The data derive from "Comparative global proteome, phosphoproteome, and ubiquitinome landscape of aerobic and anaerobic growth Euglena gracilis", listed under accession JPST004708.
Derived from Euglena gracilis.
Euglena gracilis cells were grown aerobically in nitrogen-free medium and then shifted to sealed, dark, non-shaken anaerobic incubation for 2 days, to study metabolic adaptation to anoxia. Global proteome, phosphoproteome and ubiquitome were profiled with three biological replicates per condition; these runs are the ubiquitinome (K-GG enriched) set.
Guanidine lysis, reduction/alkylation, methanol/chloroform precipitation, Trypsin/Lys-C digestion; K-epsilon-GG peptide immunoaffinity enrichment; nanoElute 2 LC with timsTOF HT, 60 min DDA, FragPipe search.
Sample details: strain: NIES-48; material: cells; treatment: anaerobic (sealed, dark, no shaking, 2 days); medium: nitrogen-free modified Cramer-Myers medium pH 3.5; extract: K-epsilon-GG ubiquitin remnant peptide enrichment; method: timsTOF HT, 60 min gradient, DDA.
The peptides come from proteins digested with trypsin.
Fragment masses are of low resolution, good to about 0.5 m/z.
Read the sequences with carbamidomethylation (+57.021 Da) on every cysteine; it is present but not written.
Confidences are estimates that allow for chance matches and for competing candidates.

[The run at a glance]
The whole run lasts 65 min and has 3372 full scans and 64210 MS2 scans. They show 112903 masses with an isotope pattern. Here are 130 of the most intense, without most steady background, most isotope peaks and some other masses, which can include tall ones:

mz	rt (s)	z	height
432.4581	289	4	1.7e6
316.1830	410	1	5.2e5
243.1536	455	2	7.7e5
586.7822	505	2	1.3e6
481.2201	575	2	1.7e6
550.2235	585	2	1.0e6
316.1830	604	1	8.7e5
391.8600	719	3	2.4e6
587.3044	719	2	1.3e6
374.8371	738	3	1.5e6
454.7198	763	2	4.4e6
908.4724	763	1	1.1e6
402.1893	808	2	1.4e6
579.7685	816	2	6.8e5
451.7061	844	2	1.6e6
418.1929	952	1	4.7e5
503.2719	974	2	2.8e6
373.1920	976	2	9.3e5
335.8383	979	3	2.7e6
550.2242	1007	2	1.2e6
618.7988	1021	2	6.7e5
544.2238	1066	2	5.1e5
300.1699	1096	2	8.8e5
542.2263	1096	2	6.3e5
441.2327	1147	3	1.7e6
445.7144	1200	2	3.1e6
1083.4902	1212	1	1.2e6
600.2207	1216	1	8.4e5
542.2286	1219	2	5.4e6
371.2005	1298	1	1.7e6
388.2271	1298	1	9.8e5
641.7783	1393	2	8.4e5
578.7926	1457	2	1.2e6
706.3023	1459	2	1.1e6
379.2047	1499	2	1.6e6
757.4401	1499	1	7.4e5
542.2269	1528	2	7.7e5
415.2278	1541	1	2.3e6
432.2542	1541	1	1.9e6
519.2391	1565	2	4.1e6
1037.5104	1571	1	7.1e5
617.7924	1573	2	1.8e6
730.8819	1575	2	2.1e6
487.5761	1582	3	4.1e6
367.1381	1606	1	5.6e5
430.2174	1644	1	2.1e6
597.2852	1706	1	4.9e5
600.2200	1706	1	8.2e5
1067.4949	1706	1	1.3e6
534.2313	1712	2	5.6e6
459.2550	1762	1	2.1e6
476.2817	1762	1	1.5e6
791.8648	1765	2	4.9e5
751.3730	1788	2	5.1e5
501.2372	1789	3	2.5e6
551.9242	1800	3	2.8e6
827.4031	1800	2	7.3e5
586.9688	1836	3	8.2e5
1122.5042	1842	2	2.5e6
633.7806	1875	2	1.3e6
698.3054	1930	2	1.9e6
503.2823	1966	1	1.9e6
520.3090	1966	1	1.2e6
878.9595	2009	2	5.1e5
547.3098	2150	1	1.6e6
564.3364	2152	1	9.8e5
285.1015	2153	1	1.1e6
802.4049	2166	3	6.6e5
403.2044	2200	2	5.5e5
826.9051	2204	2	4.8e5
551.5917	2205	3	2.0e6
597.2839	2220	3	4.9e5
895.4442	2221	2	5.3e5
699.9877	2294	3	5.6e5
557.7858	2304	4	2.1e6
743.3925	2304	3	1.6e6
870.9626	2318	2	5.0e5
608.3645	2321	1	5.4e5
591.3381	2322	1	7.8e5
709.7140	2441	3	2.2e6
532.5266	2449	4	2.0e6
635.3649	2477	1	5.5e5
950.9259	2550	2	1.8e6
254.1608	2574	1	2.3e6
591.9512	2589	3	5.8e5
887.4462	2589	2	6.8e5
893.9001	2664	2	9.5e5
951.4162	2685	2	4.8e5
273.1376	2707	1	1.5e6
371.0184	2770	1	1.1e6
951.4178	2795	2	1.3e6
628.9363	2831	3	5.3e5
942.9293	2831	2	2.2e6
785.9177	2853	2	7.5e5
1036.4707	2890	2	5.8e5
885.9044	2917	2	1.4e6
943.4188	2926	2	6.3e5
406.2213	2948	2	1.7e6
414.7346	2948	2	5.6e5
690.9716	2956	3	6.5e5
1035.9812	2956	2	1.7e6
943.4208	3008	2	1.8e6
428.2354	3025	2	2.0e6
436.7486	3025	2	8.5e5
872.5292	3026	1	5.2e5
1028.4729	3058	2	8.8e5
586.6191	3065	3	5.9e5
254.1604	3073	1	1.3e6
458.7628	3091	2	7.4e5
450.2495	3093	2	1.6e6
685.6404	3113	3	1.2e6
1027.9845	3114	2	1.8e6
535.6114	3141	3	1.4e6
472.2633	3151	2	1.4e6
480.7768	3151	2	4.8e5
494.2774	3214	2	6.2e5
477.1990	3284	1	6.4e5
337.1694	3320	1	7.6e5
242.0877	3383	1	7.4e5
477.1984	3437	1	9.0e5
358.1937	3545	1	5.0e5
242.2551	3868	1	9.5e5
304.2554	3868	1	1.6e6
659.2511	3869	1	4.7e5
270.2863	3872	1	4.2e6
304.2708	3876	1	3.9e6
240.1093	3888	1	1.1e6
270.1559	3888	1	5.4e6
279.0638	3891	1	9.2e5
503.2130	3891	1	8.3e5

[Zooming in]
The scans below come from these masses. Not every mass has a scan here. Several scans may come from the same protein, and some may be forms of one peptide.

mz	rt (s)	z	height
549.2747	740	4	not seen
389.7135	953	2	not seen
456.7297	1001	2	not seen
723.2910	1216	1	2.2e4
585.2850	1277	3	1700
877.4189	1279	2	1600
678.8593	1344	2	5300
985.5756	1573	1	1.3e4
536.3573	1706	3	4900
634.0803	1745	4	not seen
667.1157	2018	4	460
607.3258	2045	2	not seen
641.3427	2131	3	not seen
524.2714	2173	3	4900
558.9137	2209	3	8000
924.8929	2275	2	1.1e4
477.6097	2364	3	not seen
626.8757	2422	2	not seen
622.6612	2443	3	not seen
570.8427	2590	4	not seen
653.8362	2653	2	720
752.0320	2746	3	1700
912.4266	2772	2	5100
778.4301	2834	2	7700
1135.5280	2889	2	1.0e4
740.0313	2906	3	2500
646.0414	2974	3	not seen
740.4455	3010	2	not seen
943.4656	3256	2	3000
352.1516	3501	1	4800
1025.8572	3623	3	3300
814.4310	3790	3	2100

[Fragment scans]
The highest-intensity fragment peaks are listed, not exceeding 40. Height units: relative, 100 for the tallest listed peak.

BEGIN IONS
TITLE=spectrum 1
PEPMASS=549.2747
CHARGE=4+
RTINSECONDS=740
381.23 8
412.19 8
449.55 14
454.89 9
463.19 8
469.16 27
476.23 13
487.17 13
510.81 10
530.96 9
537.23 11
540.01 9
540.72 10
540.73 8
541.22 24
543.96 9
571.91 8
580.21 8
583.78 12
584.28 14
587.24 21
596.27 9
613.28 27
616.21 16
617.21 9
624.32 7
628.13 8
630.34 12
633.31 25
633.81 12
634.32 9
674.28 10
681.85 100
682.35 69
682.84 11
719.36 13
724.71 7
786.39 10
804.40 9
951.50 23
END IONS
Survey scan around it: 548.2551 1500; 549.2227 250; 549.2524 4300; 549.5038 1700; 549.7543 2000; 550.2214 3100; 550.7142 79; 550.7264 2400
Interpretation: DLTQESSAPVNTPHSAAK[GG]AR
Estimated confidence: 90%
From: Calcium ion binding protein (B5THA4, Euglena gracilis)
What each peak is: 381.23 is b7^2, 541.22 is y4-H2O, 571.91 is b11^2, 584.28 is y10^2, 587.24 is b5, 613.28 is y5-NH3 or b12-H2O^2, 624.32 is y11-H2O^2, 630.34 is y5, 633.31 is y11^2, 674.28 is b6, 681.85 is y12^2, 804.40 is y15^2 or a8, 951.50 is y8

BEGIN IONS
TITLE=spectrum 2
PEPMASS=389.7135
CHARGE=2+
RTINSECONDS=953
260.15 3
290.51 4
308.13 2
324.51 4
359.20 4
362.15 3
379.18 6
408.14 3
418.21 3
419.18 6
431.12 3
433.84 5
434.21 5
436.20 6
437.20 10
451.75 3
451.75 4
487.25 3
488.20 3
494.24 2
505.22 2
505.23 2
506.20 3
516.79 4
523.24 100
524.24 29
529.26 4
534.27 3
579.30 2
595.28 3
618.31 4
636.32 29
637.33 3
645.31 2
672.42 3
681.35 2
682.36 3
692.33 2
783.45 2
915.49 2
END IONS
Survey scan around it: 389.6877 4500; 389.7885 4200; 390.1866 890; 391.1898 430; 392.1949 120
Interpretation: AAISGFGR
Estimated confidence: 99%
From: Glyceraldehyde-3-phosphate dehydrogenase (A0A0S3IUP6, Euglena gracilis)
What each peak is: 362.15 is y3-NH3, 379.18 is y3, 419.18 is y4-NH3, 436.20 is y4, 505.22 is y5-H2O, 506.20 is y5-NH3, 523.24 is y5, 524.24 is y5 13C, 529.26 is b6-H2O, 618.31 is y6-H2O, 636.32 is y6, 637.33 is y6 13C

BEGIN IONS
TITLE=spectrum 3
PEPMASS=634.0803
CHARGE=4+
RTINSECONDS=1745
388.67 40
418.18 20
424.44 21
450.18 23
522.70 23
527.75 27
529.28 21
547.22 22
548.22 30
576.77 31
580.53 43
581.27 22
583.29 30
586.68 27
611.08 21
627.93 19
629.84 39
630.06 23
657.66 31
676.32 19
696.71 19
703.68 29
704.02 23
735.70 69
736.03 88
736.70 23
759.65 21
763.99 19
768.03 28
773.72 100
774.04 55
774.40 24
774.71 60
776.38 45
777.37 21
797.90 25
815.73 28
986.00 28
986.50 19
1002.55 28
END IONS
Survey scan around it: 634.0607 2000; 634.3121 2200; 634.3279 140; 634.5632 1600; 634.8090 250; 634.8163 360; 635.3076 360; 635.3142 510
Interpretation: TINPHTKFDSQVYILTKEEGGR
Estimated confidence: 99%
From: Elongation factor Tu, chloroplastic (tufA, P02991, Euglena gracilis)
What each peak is: 388.67 is y7^2, 418.18 is y4, 527.75 is b9^2, 529.28 is y5-H2O, 547.22 is y5, 583.29 is y10^2, 629.84 is p-H2O^4, 703.68 is y18^3, 736.03 is y19^3, 773.72 is y20^3, 774.40 is b7-H2O, 776.38 is y7, 777.37 is y7 13C, 797.90 is y14^2, 986.00 is y17^2, 1002.55 is y9

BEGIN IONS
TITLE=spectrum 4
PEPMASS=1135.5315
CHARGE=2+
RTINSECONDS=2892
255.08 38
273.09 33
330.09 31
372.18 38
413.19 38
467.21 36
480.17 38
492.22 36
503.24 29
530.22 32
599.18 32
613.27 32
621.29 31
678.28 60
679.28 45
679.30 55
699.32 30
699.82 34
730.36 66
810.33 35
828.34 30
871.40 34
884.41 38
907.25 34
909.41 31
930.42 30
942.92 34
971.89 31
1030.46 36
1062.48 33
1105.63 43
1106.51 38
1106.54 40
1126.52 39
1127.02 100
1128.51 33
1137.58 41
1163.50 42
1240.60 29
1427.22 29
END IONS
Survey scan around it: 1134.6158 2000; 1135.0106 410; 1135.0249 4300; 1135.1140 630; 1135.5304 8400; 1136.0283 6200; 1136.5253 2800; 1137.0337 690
Interpretation: GTNVSATVDGQLSMVMGEDMVK via the M+1 peak
Estimated confidence: 70%
From: Glyceraldehyde-3-phosphate dehydrogenase (A0A0S3IUP6, Euglena gracilis), if the peptide is right
What each peak is: 255.08 is b3-H2O, 273.09 is b3, 372.18 is b4, 492.22 is y4, 530.22 is b6, 613.27 is b7-H2O, 621.29 is y5, 678.28 is y6, 730.36 is b8, 828.34 is b9-NH3, 884.41 is b10-H2O, 1030.46 is b11

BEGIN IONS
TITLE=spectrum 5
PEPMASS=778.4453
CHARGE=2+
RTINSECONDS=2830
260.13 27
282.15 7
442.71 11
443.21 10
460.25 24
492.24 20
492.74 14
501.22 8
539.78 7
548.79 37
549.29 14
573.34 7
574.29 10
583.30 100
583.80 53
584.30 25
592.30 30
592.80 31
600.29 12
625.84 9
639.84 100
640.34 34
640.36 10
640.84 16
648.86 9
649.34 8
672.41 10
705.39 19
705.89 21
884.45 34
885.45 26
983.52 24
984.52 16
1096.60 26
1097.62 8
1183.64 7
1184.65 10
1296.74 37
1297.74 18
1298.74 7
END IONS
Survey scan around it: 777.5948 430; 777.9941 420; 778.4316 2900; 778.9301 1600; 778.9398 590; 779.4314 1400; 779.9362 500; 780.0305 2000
Interpretation: EGGRTVGAGVVLSIIQ
Estimated confidence: 99%
From: Elongation factor Tu, chloroplastic (tufA, P02991, Euglena gracilis)
What each peak is: 260.13 is y2, 442.71 is b10^2, 443.21 is y4-NH3, 460.25 is y4, 492.24 is b11^2, 501.22 is b5, 539.78 is b12-H2O^2, 548.79 is b12^2, 573.34 is y5, 583.30 is b6-NH3, 592.80 is b13^2, 600.29 is b6, 640.34 is b7-NH3, 648.86 is b14^2, 672.41 is y6, 884.45 is b10, 983.52 is b11, 984.52 is b11 13C, 1096.60 is b12, 1097.62 is b12 13C, 1183.64 is b13, 1296.74 is b14, 1297.74 is b14 13C

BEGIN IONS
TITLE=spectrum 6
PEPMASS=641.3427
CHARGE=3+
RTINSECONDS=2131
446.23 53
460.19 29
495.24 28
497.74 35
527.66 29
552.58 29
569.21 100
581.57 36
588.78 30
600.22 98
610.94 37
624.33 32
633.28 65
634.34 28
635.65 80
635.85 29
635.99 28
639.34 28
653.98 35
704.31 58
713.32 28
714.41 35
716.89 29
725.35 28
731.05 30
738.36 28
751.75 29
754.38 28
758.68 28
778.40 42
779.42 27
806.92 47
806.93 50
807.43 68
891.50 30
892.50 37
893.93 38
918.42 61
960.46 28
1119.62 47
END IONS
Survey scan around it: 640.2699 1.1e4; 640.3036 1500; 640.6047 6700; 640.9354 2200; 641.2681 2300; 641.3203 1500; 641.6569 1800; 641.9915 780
Interpretation: AHTPPEAVDLITK[GG]M[Oxidation]LR
Estimated confidence: 99%
From: Protein kinase A (B5THA3, Euglena gracilis)
What each peak is: 446.23 is y6^2, 460.19 is b9^2, 633.28 is b6, 634.34 is b6 13C, 635.65 is p-H2O^3, 704.31 is b7, 758.68 is y12^2, 778.40 is y5, 779.42 is y5 13C, 807.43 is y13^2, 891.50 is y6, 918.42 is b9, 1119.62 is y8

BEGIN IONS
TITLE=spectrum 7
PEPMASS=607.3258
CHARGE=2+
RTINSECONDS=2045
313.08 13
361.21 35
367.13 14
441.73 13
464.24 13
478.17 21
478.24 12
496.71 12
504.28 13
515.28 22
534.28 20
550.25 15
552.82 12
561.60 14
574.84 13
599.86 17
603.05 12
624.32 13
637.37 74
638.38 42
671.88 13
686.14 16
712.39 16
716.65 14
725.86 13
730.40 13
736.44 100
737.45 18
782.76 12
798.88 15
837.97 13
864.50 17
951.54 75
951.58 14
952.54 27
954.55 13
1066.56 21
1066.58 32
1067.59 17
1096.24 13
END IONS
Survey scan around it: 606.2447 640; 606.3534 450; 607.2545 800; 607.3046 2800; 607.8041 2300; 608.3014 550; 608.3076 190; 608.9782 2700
Interpretation: FDSQVYILTK
Estimated confidence: 99%
From: Elongation factor Tu, chloroplastic (tufA, P02991, Euglena gracilis)
What each peak is: 361.21 is y3, 478.17 is b4, 637.37 is y5, 736.44 is y6, 737.45 is y6 13C, 864.50 is y7, 951.54 is y8, 1066.58 is y9

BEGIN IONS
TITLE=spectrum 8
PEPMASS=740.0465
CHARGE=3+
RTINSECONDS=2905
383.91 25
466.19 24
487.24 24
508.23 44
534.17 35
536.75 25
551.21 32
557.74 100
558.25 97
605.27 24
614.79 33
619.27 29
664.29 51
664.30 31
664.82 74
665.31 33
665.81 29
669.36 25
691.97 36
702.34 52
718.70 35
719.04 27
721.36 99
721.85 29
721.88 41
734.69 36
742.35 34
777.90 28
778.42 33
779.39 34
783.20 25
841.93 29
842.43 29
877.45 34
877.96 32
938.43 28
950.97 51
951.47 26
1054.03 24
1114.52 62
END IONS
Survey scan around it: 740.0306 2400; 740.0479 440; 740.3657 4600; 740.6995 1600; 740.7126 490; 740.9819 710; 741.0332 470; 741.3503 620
Interpretation: IGFM[Oxidation]AQLITLPQFHTEAER
Estimated confidence: 99%
From: malate synthase (MS-ICL, Q8LPA6, Euglena gracilis)
What each peak is: 487.24 is y4-NH3 or b9-H2O^2, 557.74 is y9^2, 605.27 is y5, 614.79 is y10^2, 664.29 is b6, 664.82 is y11^2, 721.36 is y12^2, 742.35 is y6, 777.90 is y13^2, 841.93 is y14^2, 877.45 is y15^2, 950.97 is y16^2, 1114.52 is y9

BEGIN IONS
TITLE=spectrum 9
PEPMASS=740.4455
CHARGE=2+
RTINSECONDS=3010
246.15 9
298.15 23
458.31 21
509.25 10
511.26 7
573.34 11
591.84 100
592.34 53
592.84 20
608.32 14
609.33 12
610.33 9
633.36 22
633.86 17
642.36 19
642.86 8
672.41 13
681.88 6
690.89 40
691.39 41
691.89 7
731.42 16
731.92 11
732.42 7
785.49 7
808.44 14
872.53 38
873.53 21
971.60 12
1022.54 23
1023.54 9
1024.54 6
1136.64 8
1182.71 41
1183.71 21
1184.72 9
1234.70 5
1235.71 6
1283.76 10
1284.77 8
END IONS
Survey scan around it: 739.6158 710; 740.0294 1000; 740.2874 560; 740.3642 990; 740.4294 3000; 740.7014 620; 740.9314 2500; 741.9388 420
Interpretation: VPTPNVSIVDLVVK
Estimated confidence: 99%
From: Glyceraldehyde-3-phosphate dehydrogenase (A0A0S3IUP6, Euglena gracilis)
What each peak is: 246.15 is y2, 298.15 is b3, 458.31 is y4, 509.25 is b5, 573.34 is y5, 591.84 is y11^2, 608.32 is b6, 633.36 is y12-H2O^2, 642.36 is y12^2, 672.41 is y6, 681.88 is y13-H2O^2, 691.39 is y13^2, 731.42 is p-H2O^2, 785.49 is y7, 808.44 is b8, 872.53 is y8, 873.53 is y8 13C, 971.60 is y9, 1022.54 is b10, 1023.54 is b10 13C, 1182.71 is y11, 1183.71 is y11 13C, 1234.70 is b12, 1283.76 is y12, 1284.77 is y12 13C

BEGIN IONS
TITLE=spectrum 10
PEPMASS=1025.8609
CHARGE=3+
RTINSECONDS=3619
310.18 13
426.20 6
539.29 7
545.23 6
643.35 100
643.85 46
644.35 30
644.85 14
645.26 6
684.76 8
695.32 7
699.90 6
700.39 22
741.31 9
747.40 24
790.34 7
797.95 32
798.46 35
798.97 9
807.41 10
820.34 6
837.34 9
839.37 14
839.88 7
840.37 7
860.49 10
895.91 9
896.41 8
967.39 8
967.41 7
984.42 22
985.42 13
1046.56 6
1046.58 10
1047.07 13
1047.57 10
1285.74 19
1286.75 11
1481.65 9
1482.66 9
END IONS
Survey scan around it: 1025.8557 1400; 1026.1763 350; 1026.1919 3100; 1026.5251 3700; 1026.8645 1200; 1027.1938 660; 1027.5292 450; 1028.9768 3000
Interpretation: ETLSNYEFPGDDIPVIPGSALLSVEALTK
Estimated confidence: 90%
From: Elongation factor Tu, chloroplastic (tufA, P02991, Euglena gracilis)
What each peak is: 545.23 is b5, 643.85 is y13^2, 684.76 is b12^2, 700.39 is y14^2, 747.40 is y7, 790.34 is b14^2, 798.46 is y16^2, 820.34 is b7-NH3, 837.34 is b7, 839.37 is b15^2, 860.49 is y8, 895.91 is b16^2, 967.39 is b8-NH3, 984.42 is b8, 985.42 is b8 13C, 1047.07 is y21^2, 1285.74 is y13, 1286.75 is y13 13C, 1481.65 is b13, 1482.66 is b13 13C

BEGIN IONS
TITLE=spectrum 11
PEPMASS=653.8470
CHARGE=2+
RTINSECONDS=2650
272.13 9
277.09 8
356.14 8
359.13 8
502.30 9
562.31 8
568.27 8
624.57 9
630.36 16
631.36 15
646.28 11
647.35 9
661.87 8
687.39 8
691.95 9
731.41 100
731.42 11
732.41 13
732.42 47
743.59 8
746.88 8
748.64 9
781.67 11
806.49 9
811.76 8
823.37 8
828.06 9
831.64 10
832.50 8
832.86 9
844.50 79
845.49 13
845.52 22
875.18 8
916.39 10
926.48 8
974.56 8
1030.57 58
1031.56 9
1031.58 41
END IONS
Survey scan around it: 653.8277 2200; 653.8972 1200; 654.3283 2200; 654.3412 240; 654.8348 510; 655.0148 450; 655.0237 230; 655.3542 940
Interpretation: EFGELTQELLK
Estimated confidence: 90%
From: Phosphoribulokinase, chloroplastic (PRK, Q24LT0, Euglena gracilis)
What each peak is: 277.09 is b2, 356.14 is y3-NH3, 502.30 is y4, 630.36 is y5, 731.41 is y6, 844.50 is y7, 845.49 is y7 13C, 916.39 is b8-H2O, 1030.57 is y9, 1031.56 is y9 13C

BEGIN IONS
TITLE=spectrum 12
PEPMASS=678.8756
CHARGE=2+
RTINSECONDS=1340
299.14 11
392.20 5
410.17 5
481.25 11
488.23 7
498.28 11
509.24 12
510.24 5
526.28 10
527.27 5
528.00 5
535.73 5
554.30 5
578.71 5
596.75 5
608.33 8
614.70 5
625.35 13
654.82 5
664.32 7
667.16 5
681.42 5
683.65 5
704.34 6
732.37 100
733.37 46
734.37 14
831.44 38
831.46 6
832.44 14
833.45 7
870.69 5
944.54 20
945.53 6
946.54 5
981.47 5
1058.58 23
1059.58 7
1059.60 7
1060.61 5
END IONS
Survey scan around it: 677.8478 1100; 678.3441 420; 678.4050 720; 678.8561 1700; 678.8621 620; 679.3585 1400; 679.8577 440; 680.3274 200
Interpretation: AGAVNIVPTSTGAAK
Estimated confidence: 90%
From: Glyceraldehyde-3-phosphate dehydrogenase (A0A0S3IUP6, Euglena gracilis)
What each peak is: 299.14 is b4, 498.28 is a6, 509.24 is b6-NH3, 510.24 is b6-NH3 13C, 526.28 is b6, 527.27 is b6 13C, 608.33 is b7-NH3, 625.35 is b7, 704.34 is b8-H2O, 732.37 is y8, 733.37 is y8 13C, 831.44 is y9, 944.54 is y10, 945.53 is y10 13C, 1058.58 is y11, 1059.58 is y11 13C

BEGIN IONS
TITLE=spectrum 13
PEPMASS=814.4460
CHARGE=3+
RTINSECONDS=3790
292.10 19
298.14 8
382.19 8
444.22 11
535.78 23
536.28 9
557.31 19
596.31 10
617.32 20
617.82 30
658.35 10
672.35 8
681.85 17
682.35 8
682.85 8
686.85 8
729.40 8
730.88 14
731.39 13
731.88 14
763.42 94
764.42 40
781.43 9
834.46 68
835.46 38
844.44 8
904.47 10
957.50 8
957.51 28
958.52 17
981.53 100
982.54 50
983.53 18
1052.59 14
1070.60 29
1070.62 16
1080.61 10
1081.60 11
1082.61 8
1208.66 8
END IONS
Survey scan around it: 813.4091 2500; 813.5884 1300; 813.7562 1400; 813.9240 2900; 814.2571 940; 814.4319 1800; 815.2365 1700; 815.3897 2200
Interpretation: TTLQITADLLYQVFAPYGVVTK
Estimated confidence: 99%
From: Polypyrimidine tract-binding protein 1/2 (PTBP-F, A0AA51YEB0, Euglena gracilis)
What each peak is: 298.14 is b3-H2O, 382.19 is y7^2, 444.22 is b4, 535.78 is b10^2, 557.31 is b5, 596.31 is y11-NH3^2 or y11-H2O^2, 617.82 is b11^2, 658.35 is b6, 672.35 is b12-H2O^2, 681.85 is b12^2, 686.85 is y12^2, 729.40 is b7, 730.88 is b13^2, 763.42 is y7, 764.42 is y7 13C, 834.46 is y8, 835.46 is y8 13C, 844.44 is b8, 957.51 is b9, 958.52 is b9 13C, 981.53 is y9, 982.54 is y9 13C, 1052.59 is b10-H2O, 1070.60 is b10, 1080.61 is y10, 1208.66 is y11

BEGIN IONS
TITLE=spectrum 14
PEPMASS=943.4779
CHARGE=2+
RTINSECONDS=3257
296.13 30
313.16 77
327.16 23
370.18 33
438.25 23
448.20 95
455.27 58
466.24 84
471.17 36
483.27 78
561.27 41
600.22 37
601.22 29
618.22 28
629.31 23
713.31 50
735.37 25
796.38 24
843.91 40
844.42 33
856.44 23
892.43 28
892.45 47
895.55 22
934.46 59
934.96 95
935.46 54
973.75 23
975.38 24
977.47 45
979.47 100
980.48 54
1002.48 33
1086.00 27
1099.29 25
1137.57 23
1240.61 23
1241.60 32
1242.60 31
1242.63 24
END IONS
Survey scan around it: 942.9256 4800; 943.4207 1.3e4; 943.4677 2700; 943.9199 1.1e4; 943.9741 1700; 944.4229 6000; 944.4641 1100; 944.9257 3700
Interpretation: QALGLYNFSPSFIWDK
Estimated confidence: 99%
From: malate synthase (MS-ICL, Q8LPA6, Euglena gracilis)
What each peak is: 296.13 is b3-NH3, 313.16 is b3, 370.18 is b4, 448.20 is y3, 455.27 is a5, 466.24 is b5-NH3, 483.27 is b5, 561.27 is y4, 618.22 is a6, 629.31 is b6-NH3, 843.91 is y14^2, 892.45 is y7, 934.46 is p-H2O^2, 977.47 is b9-NH3, 979.47 is y8, 980.48 is y8 13C, 1240.61 is y10

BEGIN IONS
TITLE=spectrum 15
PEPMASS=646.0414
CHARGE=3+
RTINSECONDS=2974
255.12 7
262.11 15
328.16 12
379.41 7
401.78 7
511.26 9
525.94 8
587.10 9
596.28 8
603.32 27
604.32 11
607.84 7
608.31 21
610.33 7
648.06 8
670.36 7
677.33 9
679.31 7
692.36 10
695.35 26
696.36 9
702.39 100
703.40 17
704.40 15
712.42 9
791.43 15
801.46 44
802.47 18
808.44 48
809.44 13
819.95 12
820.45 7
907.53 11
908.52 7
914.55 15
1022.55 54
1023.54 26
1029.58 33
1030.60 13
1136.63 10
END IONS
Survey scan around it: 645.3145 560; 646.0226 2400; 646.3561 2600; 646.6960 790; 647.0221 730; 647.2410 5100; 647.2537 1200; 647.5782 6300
Relative to scan 9, the neutral mass is about 456.23 Da heavier. Shared peaks include scan 9's b6, b8 and b10. Moved by the same mass, divided by the ion's charge: that scan's y2 to 702.39 (y5 here), y4 to 914.55 (y7 here), y5 to 1029.58 (y8 here), y11^2 to 819.95 (y14^2 here).
Interpretation: VPTPNVSIVDLVVK[GG]VDK
Estimated confidence: 99%
From: Glyceraldehyde-3-phosphate dehydrogenase (A0A0S3IUP6, Euglena gracilis)
What each peak is: 255.12 is b5^2, 262.11 is y2, 603.32 is y4, 604.32 is y4 13C, 608.31 is b6, 677.33 is b7-H2O, 695.35 is b7, 696.36 is b7 13C, 702.39 is y5, 703.40 is y5 13C, 791.43 is b8-NH3, 801.46 is y6, 802.47 is y6 13C, 808.44 is b8, 809.44 is b8 13C, 819.95 is y14^2, 907.53 is b9, 908.52 is b9 13C, 914.55 is y7, 1022.55 is b10, 1023.54 is b10 13C, 1029.58 is y8, 1030.60 is y8 13C

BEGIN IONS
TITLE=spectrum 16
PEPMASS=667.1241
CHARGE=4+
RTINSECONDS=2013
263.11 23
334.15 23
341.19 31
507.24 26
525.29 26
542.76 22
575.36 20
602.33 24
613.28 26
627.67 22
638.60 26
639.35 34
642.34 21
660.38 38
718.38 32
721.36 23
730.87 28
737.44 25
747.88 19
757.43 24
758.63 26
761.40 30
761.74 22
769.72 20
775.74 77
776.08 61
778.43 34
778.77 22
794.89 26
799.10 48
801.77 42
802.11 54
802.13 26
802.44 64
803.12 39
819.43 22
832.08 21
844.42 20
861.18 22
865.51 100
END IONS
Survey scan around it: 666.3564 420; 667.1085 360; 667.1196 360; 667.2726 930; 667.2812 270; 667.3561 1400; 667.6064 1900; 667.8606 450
Interpretation: YVAPQRAKADM[Oxidation]VIEVLPSRLAPPK
Estimated confidence: 90%
From: Phosphoribulokinase, chloroplastic (PRK, Q24LT0, Euglena gracilis)
What each peak is: 263.11 is b2, 334.15 is b3, 341.19 is y3, 507.24 is y5-H2O, 525.29 is y5, 660.38 is y12^2, 721.36 is b13-H2O^2, 730.87 is b13^2, 775.74 is b21^3, 778.43 is y21^3, 794.89 is b14^2, 802.11 is y22^3, 844.42 is b15^2, 865.51 is y8

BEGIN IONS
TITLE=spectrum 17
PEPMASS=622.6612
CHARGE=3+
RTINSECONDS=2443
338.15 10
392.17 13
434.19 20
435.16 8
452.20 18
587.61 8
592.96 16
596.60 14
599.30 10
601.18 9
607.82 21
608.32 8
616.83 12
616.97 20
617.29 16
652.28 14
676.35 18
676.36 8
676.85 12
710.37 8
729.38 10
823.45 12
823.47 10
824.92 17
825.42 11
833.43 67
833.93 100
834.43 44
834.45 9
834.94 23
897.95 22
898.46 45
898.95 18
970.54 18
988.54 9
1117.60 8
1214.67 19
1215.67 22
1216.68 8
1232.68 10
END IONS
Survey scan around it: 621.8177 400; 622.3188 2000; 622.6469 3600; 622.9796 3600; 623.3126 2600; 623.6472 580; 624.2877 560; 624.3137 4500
Interpretation: no reliable match

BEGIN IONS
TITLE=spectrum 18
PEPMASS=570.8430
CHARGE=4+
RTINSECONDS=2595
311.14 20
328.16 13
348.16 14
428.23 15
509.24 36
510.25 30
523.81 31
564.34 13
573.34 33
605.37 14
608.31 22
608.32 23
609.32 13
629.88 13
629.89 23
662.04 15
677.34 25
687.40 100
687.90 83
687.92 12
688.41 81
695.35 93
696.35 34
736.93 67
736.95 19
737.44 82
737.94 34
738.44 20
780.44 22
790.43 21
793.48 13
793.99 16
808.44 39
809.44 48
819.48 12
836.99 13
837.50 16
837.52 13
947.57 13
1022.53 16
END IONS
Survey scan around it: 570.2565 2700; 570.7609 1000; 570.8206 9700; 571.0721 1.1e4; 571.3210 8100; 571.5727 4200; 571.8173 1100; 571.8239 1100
Against scan 9, the neutral mass is about 800.47 Da heavier. The peaks in common include that scan's b5, b6, b8 and b10.
Interpretation: VPTPNVSIVDLVVKVDKKTTK
Estimated confidence: 99%
From: Glyceraldehyde-3-phosphate dehydrogenase (A0A0S3IUP6, Euglena gracilis)
What each peak is: 509.24 is b5, 523.81 is y9^2, 564.34 is y10-H2O^2, 573.34 is y10^2, 605.37 is y5, 608.32 is b6, 629.89 is y11^2, 662.04 is y18^3, 677.34 is b7-H2O, 687.40 is y12^2, 695.35 is b7, 696.35 is b7 13C, 737.44 is y13^2, 780.44 is a8, 790.43 is b8-H2O, 793.99 is y14^2, 808.44 is b8, 819.48 is y7, 837.50 is y15^2, 947.57 is y8, 1022.53 is b10

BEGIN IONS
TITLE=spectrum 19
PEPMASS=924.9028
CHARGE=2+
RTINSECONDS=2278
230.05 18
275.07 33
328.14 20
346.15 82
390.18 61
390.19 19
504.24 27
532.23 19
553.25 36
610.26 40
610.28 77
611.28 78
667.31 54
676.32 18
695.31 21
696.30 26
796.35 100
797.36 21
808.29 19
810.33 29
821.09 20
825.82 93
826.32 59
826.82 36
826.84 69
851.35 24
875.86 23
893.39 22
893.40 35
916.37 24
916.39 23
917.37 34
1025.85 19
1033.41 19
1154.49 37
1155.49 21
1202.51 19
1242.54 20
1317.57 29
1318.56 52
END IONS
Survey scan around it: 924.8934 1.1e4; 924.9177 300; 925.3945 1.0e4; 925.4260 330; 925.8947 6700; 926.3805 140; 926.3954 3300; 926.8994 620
Interpretation: VVM[Oxidation]WYDNEWGYSQR
Estimated confidence: 99%
From: Glyceraldehyde-3-phosphate dehydrogenase (A0A0S3IUP6, Euglena gracilis)
What each peak is: 328.14 is b3-H2O, 346.15 is b3, 390.18 is y3, 504.24 is a4, 532.23 is b4, 553.25 is y4, 610.28 is y5, 667.31 is a5, 695.31 is b5, 796.35 is y6, 797.36 is y6 13C, 810.33 is b6, 825.82 is y12^2, 875.86 is y13^2, 1154.49 is y9, 1155.49 is y9 13C, 1317.57 is y10

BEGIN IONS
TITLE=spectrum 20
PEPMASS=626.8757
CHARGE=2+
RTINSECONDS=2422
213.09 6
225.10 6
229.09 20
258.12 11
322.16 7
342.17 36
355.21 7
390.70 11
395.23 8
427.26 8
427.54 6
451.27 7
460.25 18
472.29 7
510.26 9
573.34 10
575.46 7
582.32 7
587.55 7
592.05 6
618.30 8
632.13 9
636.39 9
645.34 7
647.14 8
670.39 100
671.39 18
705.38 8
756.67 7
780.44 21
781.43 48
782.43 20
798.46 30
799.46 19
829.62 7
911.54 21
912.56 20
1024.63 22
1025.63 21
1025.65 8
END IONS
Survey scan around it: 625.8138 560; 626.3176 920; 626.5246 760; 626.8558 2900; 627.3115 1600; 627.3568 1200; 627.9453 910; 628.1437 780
Interpretation: VELIQPIAIEK
Estimated confidence: 99%
From: Elongation factor Tu, chloroplastic (tufA, P02991, Euglena gracilis)
What each peak is: 229.09 is b2, 258.12 is y2-H2O, 342.17 is b3, 390.70 is y7-H2O^2, 427.26 is a4, 460.25 is y4, 573.34 is y5, 670.39 is y6, 671.39 is y6 13C, 780.44 is y7-H2O, 781.43 is y7-NH3, 782.43 is y7-NH3 13C, 798.46 is y7, 799.46 is y7 13C, 911.54 is y8, 1024.63 is y9

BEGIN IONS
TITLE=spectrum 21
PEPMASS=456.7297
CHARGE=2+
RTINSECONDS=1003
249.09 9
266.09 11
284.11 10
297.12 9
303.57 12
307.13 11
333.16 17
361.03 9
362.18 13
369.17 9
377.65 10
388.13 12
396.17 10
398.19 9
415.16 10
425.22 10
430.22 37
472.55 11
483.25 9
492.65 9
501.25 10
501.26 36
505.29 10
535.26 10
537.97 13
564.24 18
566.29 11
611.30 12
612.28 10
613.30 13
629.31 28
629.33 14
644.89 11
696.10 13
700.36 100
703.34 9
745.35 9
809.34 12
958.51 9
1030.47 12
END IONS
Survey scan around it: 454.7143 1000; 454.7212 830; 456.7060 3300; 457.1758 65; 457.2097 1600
Interpretation: DPAQAPWK
Estimated confidence: 95%
From: Glyceraldehyde-3-phosphate dehydrogenase (A0A0S3IUP6, Euglena gracilis)
What each peak is: 266.09 is b3-H2O, 284.11 is b3, 333.16 is y2, 430.22 is y3, 483.25 is b5, 501.26 is y4, 629.31 is y5, 700.36 is y6

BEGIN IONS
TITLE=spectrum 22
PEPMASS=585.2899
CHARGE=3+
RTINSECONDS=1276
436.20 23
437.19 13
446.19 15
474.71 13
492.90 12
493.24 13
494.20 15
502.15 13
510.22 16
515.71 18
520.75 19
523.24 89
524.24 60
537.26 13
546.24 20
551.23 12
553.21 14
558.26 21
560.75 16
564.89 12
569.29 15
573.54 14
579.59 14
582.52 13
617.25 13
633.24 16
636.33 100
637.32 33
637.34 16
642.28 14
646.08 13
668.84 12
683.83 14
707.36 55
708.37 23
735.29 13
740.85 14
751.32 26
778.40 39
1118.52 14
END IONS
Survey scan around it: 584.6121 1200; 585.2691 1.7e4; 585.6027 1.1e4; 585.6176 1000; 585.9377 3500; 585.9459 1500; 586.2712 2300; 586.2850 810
Relative to scan 2, this peptide measures about 975.44 Da heavier. Shared peaks include scan 2's y4, y5 and y6.
Interpretation: YPGNSNTK[GG]AAISGFGR
Estimated confidence: 90%
From: Glyceraldehyde-3-phosphate dehydrogenase (A0A0S3IUP6, Euglena gracilis)
What each peak is: 436.20 is y4, 502.15 is b5-NH3, 523.24 is y5, 579.59 is p-H2O^3, 633.24 is b6, 636.33 is y6, 637.32 is y6 13C, 707.36 is y7, 708.37 is y7 13C, 778.40 is y8, 1118.52 is b10

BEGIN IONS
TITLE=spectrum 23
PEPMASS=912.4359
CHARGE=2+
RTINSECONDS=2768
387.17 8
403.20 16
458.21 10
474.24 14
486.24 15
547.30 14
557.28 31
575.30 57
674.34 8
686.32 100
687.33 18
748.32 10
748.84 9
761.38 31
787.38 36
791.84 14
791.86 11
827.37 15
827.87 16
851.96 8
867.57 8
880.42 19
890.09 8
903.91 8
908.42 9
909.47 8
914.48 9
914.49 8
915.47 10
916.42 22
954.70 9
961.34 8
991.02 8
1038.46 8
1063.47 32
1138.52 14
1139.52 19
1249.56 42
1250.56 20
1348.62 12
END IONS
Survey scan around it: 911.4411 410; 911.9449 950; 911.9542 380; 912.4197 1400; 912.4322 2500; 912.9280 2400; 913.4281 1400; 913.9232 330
Interpretation: GLASFVWM[Oxidation]ETPDAEVR
Estimated confidence: 99%
From: malate synthase (MS-ICL, Q8LPA6, Euglena gracilis)
What each peak is: 403.20 is y3, 458.21 is b5-H2O, 474.24 is y4, 547.30 is a6, 557.28 is b6-H2O, 575.30 is b6, 686.32 is y6, 687.33 is y6 13C, 748.32 is y12^2, 761.38 is b7, 787.38 is y7, 791.84 is y13^2, 827.87 is y14^2, 880.42 is a8, 908.42 is b8, 916.42 is y8, 1063.47 is y9, 1138.52 is b10, 1249.56 is y10, 1250.56 is y10 13C, 1348.62 is y11

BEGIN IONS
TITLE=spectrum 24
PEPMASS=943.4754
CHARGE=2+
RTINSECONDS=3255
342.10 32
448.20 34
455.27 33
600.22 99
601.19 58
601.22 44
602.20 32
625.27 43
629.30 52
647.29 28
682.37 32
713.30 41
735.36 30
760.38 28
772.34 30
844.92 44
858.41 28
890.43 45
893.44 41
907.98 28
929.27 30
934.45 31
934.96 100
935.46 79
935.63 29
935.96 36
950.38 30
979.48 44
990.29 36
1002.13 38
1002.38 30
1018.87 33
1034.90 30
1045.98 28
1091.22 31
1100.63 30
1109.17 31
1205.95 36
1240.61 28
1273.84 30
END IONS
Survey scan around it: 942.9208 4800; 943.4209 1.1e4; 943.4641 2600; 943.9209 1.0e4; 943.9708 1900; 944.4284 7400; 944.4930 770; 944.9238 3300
Same precursor as scan 14 and at about the same time. Shared peaks include scan 14's y3, y8 and y10.
Interpretation: QALGLYNFSPSFIWDK
Estimated confidence: 90%
From: malate synthase (MS-ICL, Q8LPA6, Euglena gracilis)
What each peak is: 448.20 is y3, 629.30 is b6-NH3, 760.38 is b7, 934.45 is p-H2O^2, 979.48 is y8, 1240.61 is y10

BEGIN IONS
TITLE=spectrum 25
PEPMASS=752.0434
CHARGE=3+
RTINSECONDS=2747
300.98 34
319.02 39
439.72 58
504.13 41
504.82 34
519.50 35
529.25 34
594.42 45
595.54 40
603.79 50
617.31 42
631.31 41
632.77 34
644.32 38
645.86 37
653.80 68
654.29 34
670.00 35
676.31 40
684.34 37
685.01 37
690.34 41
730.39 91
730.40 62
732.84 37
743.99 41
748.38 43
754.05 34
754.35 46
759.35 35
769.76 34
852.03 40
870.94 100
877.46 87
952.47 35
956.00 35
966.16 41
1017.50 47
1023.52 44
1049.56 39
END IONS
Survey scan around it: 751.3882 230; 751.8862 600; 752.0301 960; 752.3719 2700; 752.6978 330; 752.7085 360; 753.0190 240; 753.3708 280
Interpretation: GFFYAIGHTPNTAFLENQVK
Estimated confidence: 90%
From: Thioredoxin reductase (ntr1, W8VNN5, Euglena gracilis)
What each peak is: 603.79 is b11^2, 617.31 is y5, 631.31 is y11^2, 653.80 is b12^2, 684.34 is y18^3, 730.39 is y6, 870.94 is y16^2, 877.46 is y7, 952.47 is y17^2, 1049.56 is y9

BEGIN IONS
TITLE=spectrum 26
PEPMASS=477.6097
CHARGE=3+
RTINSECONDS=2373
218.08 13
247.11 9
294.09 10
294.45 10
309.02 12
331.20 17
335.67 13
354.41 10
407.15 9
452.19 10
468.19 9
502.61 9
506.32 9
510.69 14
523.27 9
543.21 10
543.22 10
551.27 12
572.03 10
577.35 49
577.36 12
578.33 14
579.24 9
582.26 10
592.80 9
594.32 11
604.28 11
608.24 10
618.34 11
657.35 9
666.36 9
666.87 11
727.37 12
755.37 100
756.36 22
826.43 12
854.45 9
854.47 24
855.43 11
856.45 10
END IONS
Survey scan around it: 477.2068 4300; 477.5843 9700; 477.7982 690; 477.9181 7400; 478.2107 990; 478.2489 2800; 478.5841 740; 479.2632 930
Interpretation: VIGHGSFGVVFLAK
Estimated confidence: 99%
From: Protein kinase A (B5THA3, Euglena gracilis)
What each peak is: 218.08 is y2, 331.20 is y3, 407.15 is b4 or y12^3, 468.19 is b10-H2O^2, 523.27 is a6, 551.27 is b6, 577.35 is y5, 666.87 is y13^2, 755.37 is b8, 756.36 is b8 13C, 854.47 is b9, 855.43 is b9 13C

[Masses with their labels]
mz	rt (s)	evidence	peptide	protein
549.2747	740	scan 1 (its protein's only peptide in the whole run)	DLTQESSAPVNTPHSAAK[GG]AR	Calcium ion binding protein (B5THA4) (rests on one peptide)
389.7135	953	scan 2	AAISGFGR	Glyceraldehyde-3-phosphate dehydrogenase (A0A0S3IUP6)
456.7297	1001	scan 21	DPAQAPWK	Glyceraldehyde-3-phosphate dehydrogenase (A0A0S3IUP6)
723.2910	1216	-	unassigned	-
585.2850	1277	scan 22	YPGNSNTK[GG]AAISGFGR	Glyceraldehyde-3-phosphate dehydrogenase (A0A0S3IUP6)
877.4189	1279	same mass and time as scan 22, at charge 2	YPGNSNTK[GG]AAISGFGR	Glyceraldehyde-3-phosphate dehydrogenase (A0A0S3IUP6)
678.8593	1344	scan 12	AGAVNIVPTSTGAAK	Glyceraldehyde-3-phosphate dehydrogenase (A0A0S3IUP6)
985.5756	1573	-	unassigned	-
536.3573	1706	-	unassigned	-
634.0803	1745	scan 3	TINPHTKFDSQVYILTKEEGGR	tufA
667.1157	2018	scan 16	YVAPQRAKADM[Oxidation]VIEVLPSRLAPPK	PRK
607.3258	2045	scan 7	FDSQVYILTK	tufA
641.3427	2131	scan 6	AHTPPEAVDLITK[GG]M[Oxidation]LR	Protein kinase A (B5THA3)
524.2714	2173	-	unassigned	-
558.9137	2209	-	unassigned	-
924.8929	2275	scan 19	VVM[Oxidation]WYDNEWGYSQR	Glyceraldehyde-3-phosphate dehydrogenase (A0A0S3IUP6)
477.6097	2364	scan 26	VIGHGSFGVVFLAK	Protein kinase A (B5THA3)
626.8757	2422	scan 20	VELIQPIAIEK	tufA
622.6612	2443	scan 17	unassigned	-
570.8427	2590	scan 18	VPTPNVSIVDLVVKVDKKTTK	Glyceraldehyde-3-phosphate dehydrogenase (A0A0S3IUP6)
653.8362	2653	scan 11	EFGELTQELLK	PRK
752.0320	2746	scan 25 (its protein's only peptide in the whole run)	GFFYAIGHTPNTAFLENQVK	ntr1 (rests on one peptide)
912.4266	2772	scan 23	GLASFVWM[Oxidation]ETPDAEVR	MS-ICL
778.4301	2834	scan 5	EGGRTVGAGVVLSIIQ	tufA
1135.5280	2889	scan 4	GTNVSATVDGQLSMVMGEDMVK via the M+1 peak (uncertain)	Glyceraldehyde-3-phosphate dehydrogenase (A0A0S3IUP6), if the peptide is right
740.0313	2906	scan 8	IGFM[Oxidation]AQLITLPQFHTEAER	MS-ICL
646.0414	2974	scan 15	VPTPNVSIVDLVVK[GG]VDK	Glyceraldehyde-3-phosphate dehydrogenase (A0A0S3IUP6)
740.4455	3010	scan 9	VPTPNVSIVDLVVK	Glyceraldehyde-3-phosphate dehydrogenase (A0A0S3IUP6)
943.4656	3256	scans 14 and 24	QALGLYNFSPSFIWDK	MS-ICL
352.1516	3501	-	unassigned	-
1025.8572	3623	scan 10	ETLSNYEFPGDDIPVIPGSALLSVEALTK	tufA
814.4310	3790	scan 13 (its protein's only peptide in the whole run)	TTLQITADLLYQVFAPYGVVTK	PTBP-F (rests on one peptide)

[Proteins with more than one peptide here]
- Scans 2, 9, 12, 15, 18, 19, 21 and 22: 8 peptides of Glyceraldehyde-3-phosphate dehydrogenase (A0A0S3IUP6, Euglena gracilis). These scans cover residues 121-136, 206-213, 326-340, 360-380 and 435-448 of its 460 residues. Scan 4 may belong here too.
- Scans 3, 5, 7, 10 and 20: 5 peptides of Elongation factor Tu, chloroplastic (tufA, P02991, Euglena gracilis). These scans cover residues 156-184, 308-329, 376-386 and 394-409 of its 409 residues.
- Scans 6 and 26: 2 peptides of Protein kinase A (B5THA3, Euglena gracilis). These scans cover residues 75-88 and 323-338 of its 405 residues.
- Scans 8, 14, 23 and 24: 3 peptides of malate synthase (MS-ICL, Q8LPA6, Euglena gracilis). These scans cover residues 891-906, 925-940 and 1078-1096 of its 1165 residues.
- Scans 11 and 16: 2 peptides of Phosphoribulokinase, chloroplastic (PRK, Q24LT0, Euglena gracilis). These scans cover residues 296-319 and 412-422 of its 456 residues.